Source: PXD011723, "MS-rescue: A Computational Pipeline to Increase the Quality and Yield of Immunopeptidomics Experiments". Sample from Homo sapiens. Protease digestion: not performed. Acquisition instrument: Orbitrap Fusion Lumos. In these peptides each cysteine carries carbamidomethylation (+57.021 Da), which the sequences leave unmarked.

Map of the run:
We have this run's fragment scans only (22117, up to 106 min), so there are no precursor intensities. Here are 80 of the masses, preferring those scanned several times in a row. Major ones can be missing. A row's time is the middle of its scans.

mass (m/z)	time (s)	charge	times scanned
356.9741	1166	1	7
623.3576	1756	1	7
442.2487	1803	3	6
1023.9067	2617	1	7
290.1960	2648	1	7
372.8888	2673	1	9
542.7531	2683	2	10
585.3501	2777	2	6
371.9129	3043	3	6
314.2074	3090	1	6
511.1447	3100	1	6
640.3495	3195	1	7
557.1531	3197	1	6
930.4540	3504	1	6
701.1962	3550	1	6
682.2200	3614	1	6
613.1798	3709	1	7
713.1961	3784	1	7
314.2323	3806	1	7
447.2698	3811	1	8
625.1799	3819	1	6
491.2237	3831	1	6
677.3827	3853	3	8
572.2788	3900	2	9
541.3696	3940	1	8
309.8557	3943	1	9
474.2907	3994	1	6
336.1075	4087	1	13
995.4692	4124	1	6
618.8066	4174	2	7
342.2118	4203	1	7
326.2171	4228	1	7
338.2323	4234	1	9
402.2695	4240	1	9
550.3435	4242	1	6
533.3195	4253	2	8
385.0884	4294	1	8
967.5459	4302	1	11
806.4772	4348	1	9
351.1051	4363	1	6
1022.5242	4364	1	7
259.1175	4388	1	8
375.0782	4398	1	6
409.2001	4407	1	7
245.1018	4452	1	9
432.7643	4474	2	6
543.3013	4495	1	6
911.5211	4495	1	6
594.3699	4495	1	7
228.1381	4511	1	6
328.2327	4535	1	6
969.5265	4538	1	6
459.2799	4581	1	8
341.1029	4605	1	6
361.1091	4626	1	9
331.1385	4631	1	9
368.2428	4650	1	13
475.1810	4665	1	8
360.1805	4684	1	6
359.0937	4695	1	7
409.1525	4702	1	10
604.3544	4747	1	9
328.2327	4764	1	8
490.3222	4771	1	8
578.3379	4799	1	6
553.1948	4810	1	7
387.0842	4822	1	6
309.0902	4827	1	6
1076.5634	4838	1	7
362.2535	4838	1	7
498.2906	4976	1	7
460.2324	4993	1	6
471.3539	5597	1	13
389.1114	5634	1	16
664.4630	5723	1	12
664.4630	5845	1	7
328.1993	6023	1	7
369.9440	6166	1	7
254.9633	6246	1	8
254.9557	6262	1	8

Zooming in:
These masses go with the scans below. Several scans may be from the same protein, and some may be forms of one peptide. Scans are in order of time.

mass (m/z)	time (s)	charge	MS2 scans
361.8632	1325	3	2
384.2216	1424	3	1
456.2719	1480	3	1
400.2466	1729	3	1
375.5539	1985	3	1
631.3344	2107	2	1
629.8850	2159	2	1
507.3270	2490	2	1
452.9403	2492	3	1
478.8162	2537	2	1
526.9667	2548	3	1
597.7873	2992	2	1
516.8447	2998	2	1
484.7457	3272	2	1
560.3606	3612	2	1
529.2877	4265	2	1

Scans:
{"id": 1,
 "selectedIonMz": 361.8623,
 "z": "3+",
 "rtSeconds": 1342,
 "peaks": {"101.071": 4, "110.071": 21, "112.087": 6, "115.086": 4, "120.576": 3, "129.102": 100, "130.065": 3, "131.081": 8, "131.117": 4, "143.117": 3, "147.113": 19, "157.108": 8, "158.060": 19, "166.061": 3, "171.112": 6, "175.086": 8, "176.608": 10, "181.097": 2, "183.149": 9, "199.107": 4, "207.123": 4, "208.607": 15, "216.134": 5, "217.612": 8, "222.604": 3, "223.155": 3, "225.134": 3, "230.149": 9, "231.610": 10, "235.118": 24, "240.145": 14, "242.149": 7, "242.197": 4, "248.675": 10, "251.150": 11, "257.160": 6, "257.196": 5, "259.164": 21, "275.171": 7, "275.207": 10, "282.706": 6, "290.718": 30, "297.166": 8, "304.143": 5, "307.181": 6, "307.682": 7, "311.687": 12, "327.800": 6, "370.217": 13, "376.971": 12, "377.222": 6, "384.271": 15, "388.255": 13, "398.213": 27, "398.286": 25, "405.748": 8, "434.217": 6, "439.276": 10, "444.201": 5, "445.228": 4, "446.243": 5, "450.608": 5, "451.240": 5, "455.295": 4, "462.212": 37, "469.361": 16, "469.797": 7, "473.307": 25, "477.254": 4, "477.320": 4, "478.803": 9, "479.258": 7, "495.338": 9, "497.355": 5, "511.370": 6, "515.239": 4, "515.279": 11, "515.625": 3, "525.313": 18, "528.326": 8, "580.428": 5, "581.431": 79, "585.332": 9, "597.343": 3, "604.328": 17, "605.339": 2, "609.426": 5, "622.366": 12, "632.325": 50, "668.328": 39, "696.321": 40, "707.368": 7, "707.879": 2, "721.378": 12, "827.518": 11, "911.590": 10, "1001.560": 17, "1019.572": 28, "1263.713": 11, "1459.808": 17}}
Labelled peaks:
147.113,y1
275.171,y2
388.255,y3
525.313,y4
622.366,y5
311.687,y5++
304.143,b2
462.212,b4
231.610,b4++
696.321,b6
129.102,y1-H2O
257.160,y2-H2O
605.339,y5-NH3
240.145,b2-CH4SO
297.166,b3-CH4SO
398.213,b4-CH4SO
444.201,b4-H2O
222.604,b4-H2O++
632.325,b6-CH4SO
434.217,a4
668.328,a6
101.071,Q immonium
110.071,H immonium
112.087,R-NH3 immonium
First choice: RM[Oxidation]GTPHLQK [99%]

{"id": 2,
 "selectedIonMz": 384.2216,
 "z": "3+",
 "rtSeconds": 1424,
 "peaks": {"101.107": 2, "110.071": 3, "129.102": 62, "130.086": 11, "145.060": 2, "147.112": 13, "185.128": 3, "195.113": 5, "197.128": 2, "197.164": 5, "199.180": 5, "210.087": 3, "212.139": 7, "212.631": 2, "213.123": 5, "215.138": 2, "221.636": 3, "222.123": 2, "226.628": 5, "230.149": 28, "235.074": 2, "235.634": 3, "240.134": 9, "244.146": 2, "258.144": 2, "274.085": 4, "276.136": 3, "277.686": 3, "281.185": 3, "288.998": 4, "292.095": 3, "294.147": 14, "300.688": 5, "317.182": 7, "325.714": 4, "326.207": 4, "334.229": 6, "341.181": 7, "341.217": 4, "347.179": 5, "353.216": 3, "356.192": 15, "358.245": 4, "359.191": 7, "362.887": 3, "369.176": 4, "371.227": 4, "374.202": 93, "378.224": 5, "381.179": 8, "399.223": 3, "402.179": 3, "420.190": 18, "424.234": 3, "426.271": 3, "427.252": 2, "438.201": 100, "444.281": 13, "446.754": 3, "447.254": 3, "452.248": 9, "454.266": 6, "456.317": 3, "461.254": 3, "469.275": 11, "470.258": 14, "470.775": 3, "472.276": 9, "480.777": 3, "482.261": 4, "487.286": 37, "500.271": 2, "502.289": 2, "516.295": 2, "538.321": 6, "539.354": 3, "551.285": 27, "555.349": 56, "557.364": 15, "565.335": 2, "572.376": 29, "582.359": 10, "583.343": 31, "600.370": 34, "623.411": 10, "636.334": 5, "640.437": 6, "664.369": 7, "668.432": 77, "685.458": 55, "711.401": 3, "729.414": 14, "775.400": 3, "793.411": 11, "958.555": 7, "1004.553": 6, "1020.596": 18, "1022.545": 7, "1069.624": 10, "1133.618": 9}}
Labelled peaks:
147.112,y1
294.147,y2
381.179,y3
438.201,y4
551.285,y5
664.369,y6
793.411,y7
461.254,y8++
1022.545,y9
230.149,b2
358.245,b3
487.286,b4
244.146,b4++
600.370,b5
300.688,b5++
129.102,y1-H2O
130.086,y1-NH3
276.136,y2-H2O
317.182,y3-CH4SO
374.202,y4-CH4SO
420.190,y4-H2O
729.414,y7-CH4SO
775.400,y7-H2O
452.248,y8-H2O++
958.555,y9-CH4SO
212.139,b2-H2O
213.123,b2-NH3
341.217,b3-NH3
469.275,b4-H2O
470.258,b4-NH3
235.634,b4-NH3++
582.359,b5-H2O
583.343,b5-NH3
101.107,a1
572.376,a5
362.887,p-CH4SO+++
240.134,internal IGS-H2O
258.144,internal IGS
274.085,internal GSM[Oxidation]-H2O
292.095,internal GSM[Oxidation]
341.181,internal TKE-H2O
353.216,internal KEL-H2O
359.191,internal TKE
371.227,internal KEL
472.276,internal TKEL
First choice: KTKELIGSM[Oxidation]K [99%]

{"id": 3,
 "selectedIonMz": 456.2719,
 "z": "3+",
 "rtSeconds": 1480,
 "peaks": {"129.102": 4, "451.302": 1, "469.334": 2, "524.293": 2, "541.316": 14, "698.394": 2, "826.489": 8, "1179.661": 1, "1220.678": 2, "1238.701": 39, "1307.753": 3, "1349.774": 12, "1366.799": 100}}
Labelled peaks:
826.489,y7
541.316,b4
1220.678,b10
129.102,y1-H2O
524.293,b4-NH3
1366.799,p
First choice: RLRDPAQQVRK [60%]

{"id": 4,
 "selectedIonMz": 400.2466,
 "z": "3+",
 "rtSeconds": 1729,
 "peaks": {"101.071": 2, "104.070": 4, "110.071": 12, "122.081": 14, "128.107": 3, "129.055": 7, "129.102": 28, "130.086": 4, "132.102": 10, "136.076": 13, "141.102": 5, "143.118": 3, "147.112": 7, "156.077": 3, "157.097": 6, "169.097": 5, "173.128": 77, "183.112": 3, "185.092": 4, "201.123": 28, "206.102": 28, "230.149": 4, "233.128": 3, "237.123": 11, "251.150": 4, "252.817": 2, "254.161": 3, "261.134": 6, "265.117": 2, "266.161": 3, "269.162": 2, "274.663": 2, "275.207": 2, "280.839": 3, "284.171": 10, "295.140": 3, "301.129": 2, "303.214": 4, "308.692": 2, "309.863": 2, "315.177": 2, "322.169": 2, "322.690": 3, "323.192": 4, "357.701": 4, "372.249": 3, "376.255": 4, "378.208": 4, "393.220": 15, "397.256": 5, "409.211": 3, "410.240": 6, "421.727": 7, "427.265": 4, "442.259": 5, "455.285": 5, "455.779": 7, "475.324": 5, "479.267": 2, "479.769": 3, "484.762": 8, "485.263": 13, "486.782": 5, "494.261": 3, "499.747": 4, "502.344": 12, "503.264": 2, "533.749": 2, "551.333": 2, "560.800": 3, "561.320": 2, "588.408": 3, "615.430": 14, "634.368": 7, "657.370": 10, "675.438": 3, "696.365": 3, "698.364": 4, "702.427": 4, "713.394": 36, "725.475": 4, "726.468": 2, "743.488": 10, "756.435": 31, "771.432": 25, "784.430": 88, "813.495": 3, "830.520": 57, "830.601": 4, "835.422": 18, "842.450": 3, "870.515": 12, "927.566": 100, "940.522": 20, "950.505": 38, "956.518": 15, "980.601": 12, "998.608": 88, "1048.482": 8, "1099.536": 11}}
Labelled peaks:
147.112,y1
303.214,y2
502.344,y4
615.430,y5
743.488,y6
372.249,y6++
830.520,y7
927.566,y8
309.863,y8+++
998.608,y9
201.123,b2
129.102,y1-H2O
130.086,y1-NH3
726.468,y6-NH3
813.495,y7-NH3
455.285,y8-H2O++
455.779,y8-NH3++
980.601,y9-H2O
183.112,b2-H2O
173.128,a2
101.071,Q immonium
First choice: SLAPSQLAKRK [99%]

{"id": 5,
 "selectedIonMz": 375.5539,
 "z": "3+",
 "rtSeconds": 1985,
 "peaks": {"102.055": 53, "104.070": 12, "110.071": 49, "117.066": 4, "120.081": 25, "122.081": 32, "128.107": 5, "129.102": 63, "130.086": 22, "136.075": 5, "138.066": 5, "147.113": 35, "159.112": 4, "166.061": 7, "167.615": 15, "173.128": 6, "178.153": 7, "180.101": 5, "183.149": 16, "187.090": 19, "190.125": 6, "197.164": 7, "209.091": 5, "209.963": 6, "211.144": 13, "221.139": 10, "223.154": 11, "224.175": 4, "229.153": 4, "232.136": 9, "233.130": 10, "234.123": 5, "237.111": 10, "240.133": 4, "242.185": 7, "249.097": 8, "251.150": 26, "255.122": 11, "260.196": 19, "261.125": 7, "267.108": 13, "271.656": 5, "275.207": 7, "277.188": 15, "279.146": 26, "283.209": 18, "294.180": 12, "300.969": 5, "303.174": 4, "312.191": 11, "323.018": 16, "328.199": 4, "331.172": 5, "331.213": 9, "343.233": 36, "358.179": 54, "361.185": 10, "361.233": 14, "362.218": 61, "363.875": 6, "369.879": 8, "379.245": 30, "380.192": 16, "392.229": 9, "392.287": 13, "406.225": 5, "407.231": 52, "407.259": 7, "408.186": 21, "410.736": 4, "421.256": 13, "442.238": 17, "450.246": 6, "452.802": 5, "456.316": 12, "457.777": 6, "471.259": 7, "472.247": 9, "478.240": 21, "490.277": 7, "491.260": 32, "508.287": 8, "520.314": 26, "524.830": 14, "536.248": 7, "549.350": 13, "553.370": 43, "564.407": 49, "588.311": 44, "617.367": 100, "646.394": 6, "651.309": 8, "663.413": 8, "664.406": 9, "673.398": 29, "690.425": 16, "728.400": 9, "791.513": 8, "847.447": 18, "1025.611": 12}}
Labelled peaks:
147.113,y1
260.196,y2
407.231,y3
520.314,y4
617.367,y5
442.238,y7++
242.185,b2
379.245,b3
190.125,b3++
508.287,b4
303.174,b5++
129.102,y1-H2O
130.086,y1-NH3
343.233,y3-CH4SO
456.316,y4-CH4SO
553.370,y5-CH4SO
728.400,y6-H2O
224.175,b2-H2O
361.233,b3-H2O
362.218,b3-NH3
490.277,b4-H2O
491.260,b4-NH3
588.311,b5-NH3
847.447,b7-H2O
369.879,p-NH3+++
358.179,internal PIM[Oxidation]
380.192,internal IHE
471.259,internal PIM[Oxidation]L
102.055,E immonium
110.071,H immonium
First choice: KIHEPIM[Oxidation]LK [99%]

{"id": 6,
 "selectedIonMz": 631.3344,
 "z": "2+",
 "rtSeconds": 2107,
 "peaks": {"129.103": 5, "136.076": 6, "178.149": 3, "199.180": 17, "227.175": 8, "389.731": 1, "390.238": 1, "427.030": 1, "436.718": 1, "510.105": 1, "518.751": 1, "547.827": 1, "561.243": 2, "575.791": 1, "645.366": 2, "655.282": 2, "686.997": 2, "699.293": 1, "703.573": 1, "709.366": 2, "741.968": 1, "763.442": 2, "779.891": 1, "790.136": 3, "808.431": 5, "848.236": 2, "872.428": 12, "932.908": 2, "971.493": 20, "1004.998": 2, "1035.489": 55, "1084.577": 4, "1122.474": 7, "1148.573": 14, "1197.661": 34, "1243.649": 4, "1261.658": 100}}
Labelled peaks:
709.366,y6
872.428,y7
436.718,y7++
1035.489,y8
1148.573,y9
227.175,b2
390.238,b3
129.103,y1-H2O
645.366,y6-CH4SO
808.431,y7-CH4SO
971.493,y8-CH4SO
1084.577,y9-CH4SO
199.180,a2
1261.658,p
136.076,Y immonium
First choice: LLYYSRTM[Oxidation]AK [90%]

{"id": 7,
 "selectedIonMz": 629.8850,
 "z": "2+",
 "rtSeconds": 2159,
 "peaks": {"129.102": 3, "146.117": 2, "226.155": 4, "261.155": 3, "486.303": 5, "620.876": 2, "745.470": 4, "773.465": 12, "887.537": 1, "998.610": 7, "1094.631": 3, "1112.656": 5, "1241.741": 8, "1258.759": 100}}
Labelled peaks:
261.155,y2
486.303,y4
773.465,b7
998.610,b9
1112.656,b10
129.102,y1-H2O
745.470,a7
620.876,p-H2O++
1258.759,p
First choice: RLFVGSIPKNK [90%]

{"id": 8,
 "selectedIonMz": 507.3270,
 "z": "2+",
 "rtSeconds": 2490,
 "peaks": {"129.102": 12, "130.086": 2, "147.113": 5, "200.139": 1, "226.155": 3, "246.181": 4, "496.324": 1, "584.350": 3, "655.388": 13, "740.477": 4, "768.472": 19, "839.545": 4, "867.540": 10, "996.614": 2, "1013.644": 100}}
Labelled peaks:
147.113,y1
246.181,y2
584.350,b5
655.388,b6
768.472,b7
867.540,b8
129.102,y1-H2O
130.086,y1-NH3
740.477,a7
839.545,a8
1013.644,p
First choice: RLSNLALVK [99%]

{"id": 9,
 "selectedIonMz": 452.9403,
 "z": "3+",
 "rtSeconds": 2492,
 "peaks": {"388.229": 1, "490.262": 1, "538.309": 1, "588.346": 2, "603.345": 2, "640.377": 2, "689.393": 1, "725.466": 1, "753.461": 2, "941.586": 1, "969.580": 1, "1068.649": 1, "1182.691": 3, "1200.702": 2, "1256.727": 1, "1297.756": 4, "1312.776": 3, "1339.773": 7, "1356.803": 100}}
Labelled peaks:
388.229,y3
588.346,y5
689.393,y6
1200.702,y10
969.580,b8
1068.649,b9
1182.691,b10
538.309,b4-NH3
941.586,a8
1356.803,p
First choice: RLRELTSIVNR [90%]

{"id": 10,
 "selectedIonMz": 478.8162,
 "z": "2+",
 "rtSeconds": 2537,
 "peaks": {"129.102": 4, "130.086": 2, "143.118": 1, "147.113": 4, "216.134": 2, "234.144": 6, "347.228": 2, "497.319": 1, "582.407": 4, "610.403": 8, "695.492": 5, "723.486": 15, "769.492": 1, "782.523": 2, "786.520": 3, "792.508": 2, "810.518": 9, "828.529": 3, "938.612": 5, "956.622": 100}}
Labelled peaks:
147.113,y1
234.144,y2
347.228,y3
786.520,y7
497.319,b5
610.403,b6
723.486,b7
810.518,b8
129.102,y1-H2O
130.086,y1-NH3
216.134,y2-H2O
769.492,y7-NH3
792.508,b8-H2O
143.118,a2
582.407,a6
695.492,a7
782.523,a8
956.622,p
First choice: GLARVILSK [99%]

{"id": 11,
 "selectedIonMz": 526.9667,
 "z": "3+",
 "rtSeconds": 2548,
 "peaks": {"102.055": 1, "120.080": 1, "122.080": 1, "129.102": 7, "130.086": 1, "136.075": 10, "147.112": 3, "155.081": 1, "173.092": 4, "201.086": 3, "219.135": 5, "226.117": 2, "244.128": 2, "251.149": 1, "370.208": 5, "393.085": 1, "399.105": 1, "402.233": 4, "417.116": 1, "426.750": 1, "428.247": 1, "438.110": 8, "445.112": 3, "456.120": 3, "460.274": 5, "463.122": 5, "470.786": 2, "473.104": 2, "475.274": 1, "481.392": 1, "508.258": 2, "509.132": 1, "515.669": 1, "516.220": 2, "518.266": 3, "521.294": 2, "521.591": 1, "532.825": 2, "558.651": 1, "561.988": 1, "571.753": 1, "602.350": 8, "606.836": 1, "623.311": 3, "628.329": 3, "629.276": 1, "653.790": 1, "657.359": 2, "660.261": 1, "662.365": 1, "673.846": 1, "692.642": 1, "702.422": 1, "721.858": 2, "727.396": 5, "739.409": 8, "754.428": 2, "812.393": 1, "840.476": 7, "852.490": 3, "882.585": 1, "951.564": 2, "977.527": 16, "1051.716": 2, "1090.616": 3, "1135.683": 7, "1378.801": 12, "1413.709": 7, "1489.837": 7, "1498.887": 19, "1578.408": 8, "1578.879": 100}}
Labelled peaks:
147.112,y1
402.233,y4
602.350,y6
739.409,y7
370.208,y7++
852.490,y8
426.750,y8++
951.564,y9
532.825,y10++
1135.683,y11
1378.801,y13
460.274,y13+++
754.428,y14++
201.086,b2
628.329,b6
727.396,b7
840.476,b8
1090.616,b10
129.102,y1-H2O
130.086,y1-NH3
1489.837,y14-H2O
657.359,b13-H2O++
173.092,a2
521.294,p-NH3+++
1578.879,p
428.247,internal DKAI
102.055,E immonium
First choice: AEDKAIVIHISPGTK [99%]

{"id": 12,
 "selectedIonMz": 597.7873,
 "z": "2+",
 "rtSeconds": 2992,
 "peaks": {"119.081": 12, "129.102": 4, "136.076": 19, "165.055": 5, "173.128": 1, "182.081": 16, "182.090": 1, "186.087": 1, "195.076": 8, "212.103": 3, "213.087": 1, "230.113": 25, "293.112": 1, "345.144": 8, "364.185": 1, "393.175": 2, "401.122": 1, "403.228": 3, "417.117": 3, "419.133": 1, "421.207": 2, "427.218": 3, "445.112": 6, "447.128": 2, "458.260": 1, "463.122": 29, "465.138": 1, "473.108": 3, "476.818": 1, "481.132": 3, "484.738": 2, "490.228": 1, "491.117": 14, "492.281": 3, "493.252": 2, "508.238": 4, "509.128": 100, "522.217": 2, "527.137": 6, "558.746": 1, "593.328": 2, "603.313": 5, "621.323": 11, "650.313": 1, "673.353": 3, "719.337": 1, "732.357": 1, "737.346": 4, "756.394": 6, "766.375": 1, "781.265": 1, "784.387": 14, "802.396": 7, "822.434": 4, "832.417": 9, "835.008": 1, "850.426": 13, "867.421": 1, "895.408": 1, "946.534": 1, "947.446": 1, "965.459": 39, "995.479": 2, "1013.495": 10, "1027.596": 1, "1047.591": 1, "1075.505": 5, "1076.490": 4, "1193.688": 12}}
Labelled peaks:
182.081,y1
345.144,y2
673.353,y5
802.396,y6
965.459,y7
230.113,b2
393.175,b3
522.217,b4
650.313,b5
737.346,b6
850.426,b7
1013.495,b8
784.387,y6-H2O
947.446,y7-H2O
1075.505,y8-H2O
1076.490,y8-NH3
212.103,b2-H2O
213.087,b2-NH3
719.337,b6-H2O
832.417,b7-H2O
995.479,b8-H2O
822.434,a7
293.112,internal YE
364.185,internal SLY
421.207,internal YEK
458.260,internal EKSL
492.281,internal KSLY
508.238,internal YEKS
136.076,Y immonium
First choice: TQYEKSLYY [99%]

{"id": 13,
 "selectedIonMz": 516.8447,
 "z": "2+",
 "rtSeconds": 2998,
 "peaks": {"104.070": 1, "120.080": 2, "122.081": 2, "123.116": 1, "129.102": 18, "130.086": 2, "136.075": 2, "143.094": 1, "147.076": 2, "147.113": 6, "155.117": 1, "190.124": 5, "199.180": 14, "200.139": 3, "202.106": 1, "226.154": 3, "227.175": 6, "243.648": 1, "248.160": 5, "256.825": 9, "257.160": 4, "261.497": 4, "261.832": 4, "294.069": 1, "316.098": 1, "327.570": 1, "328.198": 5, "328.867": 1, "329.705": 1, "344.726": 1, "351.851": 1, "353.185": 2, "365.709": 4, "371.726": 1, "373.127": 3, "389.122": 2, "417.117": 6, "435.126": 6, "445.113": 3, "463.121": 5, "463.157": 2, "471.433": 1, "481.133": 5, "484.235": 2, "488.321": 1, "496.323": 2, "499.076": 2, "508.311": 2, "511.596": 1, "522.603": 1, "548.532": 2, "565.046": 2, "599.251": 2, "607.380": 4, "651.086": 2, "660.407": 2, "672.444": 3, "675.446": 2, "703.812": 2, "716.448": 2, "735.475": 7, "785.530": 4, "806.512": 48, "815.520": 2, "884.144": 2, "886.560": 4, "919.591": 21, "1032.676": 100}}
Labelled peaks:
147.113,y1
248.160,y2
508.311,y4
607.380,y5
735.475,y6
806.512,y7
919.591,y8
227.175,b2
672.444,b6
785.530,b7
129.102,y1-H2O
130.086,y1-NH3
199.180,a2
1032.676,p
488.321,internal KVFI
120.080,F immonium
First choice: LLAKVFITK [99%]

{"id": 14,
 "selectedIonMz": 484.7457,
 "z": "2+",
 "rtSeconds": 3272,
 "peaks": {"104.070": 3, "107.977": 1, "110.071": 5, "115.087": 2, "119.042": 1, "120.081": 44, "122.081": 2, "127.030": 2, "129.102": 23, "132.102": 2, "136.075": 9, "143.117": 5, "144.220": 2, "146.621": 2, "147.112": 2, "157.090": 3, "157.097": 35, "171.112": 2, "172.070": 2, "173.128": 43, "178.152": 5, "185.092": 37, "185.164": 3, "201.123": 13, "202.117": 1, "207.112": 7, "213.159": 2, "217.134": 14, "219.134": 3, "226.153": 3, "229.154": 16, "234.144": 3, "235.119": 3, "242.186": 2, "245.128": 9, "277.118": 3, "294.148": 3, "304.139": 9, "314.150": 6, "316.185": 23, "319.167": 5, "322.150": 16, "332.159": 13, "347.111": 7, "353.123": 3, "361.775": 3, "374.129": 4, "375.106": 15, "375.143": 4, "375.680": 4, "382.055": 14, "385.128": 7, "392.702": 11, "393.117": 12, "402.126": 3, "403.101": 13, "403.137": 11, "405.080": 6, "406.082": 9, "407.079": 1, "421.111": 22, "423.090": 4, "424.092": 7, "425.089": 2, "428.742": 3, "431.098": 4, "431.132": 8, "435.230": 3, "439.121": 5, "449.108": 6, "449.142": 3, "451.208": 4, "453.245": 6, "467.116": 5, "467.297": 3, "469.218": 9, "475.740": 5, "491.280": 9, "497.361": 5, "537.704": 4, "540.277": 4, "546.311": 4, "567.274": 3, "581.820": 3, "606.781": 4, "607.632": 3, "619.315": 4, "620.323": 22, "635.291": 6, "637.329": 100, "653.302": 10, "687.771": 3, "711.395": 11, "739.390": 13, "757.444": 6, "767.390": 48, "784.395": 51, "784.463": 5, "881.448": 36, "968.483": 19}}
Labelled peaks:
132.102,y1
219.134,y2
316.185,y3
453.245,y4
540.277,y5
637.329,y6
319.167,y6++
784.395,y7
392.702,y7++
881.448,y8
185.092,b2
332.159,b3
653.302,b6
375.680,b7++
201.123,y2-H2O
435.230,y4-H2O
619.315,y6-H2O
314.150,b3-H2O
635.291,b6-H2O
157.097,a2
475.740,p-H2O++
968.483,p
217.134,internal PF-CO
235.119,internal HP
245.128,internal PF
304.139,internal PSH-H2O
322.150,internal PSH
469.218,internal FPSH
110.071,H immonium
120.081,F immonium
First choice: SPFPSHPSL [99%]

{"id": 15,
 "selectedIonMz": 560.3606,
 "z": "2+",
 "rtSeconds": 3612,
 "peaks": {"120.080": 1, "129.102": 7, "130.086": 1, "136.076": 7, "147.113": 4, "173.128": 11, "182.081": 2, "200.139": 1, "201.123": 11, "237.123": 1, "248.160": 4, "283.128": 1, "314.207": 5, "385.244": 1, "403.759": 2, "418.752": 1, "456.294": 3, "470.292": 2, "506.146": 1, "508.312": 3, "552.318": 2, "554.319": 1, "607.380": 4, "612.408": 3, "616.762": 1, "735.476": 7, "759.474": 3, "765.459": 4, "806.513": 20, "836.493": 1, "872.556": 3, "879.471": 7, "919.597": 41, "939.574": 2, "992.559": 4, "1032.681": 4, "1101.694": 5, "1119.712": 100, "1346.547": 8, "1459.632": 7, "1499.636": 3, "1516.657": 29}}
Against scan 13, this peptide measures about 87.03 Da heavier. Shared peaks include that scan's y1, y2, y4, y5, y6, y7 and y8. Shifted by that mass: scan 13's b2 to 314.207 (b3 here), b6 to 759.474 (b7 here), b7 to 872.556 (b8 here).
Labelled peaks:
147.113,y1
248.160,y2
508.312,y4
607.380,y5
735.476,y6
806.513,y7
403.759,y7++
919.597,y8
1032.681,y9
201.123,b2
314.207,b3
385.244,b4
612.408,b6
759.474,b7
872.556,b8
129.102,y1-H2O
130.086,y1-NH3
173.128,a2
1119.712,p
120.080,F immonium
First choice: SLLAKVFITK [99%]

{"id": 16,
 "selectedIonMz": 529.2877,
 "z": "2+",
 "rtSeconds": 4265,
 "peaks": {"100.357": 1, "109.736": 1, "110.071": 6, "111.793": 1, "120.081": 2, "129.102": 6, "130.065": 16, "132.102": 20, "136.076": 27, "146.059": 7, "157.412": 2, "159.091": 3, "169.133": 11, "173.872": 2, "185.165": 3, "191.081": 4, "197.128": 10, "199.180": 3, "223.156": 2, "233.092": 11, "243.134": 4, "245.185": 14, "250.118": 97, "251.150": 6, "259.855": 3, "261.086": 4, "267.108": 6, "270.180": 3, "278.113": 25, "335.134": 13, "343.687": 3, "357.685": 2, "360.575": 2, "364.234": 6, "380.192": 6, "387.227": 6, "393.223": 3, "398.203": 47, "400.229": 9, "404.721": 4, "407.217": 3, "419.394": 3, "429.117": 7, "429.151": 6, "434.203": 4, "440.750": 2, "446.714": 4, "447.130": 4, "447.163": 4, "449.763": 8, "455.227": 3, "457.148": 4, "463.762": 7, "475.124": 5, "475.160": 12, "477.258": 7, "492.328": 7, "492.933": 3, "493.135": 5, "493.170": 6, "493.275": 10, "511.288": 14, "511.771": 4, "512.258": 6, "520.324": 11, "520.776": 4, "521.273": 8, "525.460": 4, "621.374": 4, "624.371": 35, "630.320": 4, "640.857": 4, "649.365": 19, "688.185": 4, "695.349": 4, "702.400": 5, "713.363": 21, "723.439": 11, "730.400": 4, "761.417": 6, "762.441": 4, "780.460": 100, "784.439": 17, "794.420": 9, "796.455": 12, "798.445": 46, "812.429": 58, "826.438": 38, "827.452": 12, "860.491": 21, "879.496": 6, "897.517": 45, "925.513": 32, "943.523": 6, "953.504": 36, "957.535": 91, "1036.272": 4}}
Labelled peaks:
132.102,y1
398.203,y3
511.288,y4
624.371,y5
723.439,y6
780.460,y7
943.523,y8
278.113,b2
335.134,b3
434.203,b4
243.134,y2-H2O
380.192,y3-H2O
493.275,y4-H2O
925.513,y8-H2O
261.086,b2-NH3
455.227,b8-NH3++
250.118,a2
520.776,p-NH3++
270.180,internal GVL
364.234,internal LLH
110.071,H immonium
136.076,Y immonium
First choice: NYGVLLHEL [99%]

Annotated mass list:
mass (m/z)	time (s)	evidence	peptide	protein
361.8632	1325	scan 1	RM[Oxidation]GTPHLQK	DNM2 (or a close relative)
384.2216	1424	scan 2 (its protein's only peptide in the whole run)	KTKELIGSM[Oxidation]K	UTP18 (rests on one peptide)
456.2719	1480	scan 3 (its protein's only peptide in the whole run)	RLRDPAQQVRK (uncertain)	NCAPD2, if the peptide is right (rests on one peptide)
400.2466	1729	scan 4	SLAPSQLAKRK	RAD54L
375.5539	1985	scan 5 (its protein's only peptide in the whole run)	KIHEPIM[Oxidation]LK	EIF3A (rests on one peptide)
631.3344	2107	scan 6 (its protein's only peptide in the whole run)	LLYYSRTM[Oxidation]AK	SMIM26 (rests on one peptide)
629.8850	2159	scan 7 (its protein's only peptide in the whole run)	RLFVGSIPKNK	HNRNPR (rests on one peptide)
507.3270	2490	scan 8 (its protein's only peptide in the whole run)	RLSNLALVK	PDCD5 (rests on one peptide)
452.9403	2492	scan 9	RLRELTSIVNR	RAD54L
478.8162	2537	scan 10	GLARVILSK	RICTOR
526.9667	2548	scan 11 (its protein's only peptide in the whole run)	AEDKAIVIHISPGTK	IFNAR1 (rests on one peptide)
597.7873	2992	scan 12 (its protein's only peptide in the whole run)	TQYEKSLYY	EIF3J (rests on one peptide)
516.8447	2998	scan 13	LLAKVFITK	NHEJ1
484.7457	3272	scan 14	SPFPSHPSL	RASGRP1
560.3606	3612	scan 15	SLLAKVFITK	NHEJ1
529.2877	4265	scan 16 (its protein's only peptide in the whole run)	NYGVLLHEL	OGFOD2 (rests on one peptide)

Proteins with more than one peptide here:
- Scans 4 and 9: 2 peptides of DNA repair and recombination protein RAD54-like (RAD54L, Q92698). These scans cover residues 4-14 and 380-390 of its 747 residues.
- Scans 13 and 15: 2 peptides of Non-homologous end-joining factor 1 (NHEJ1, Q9H9Q4). These scans cover residues 22-31 of its 299 residues.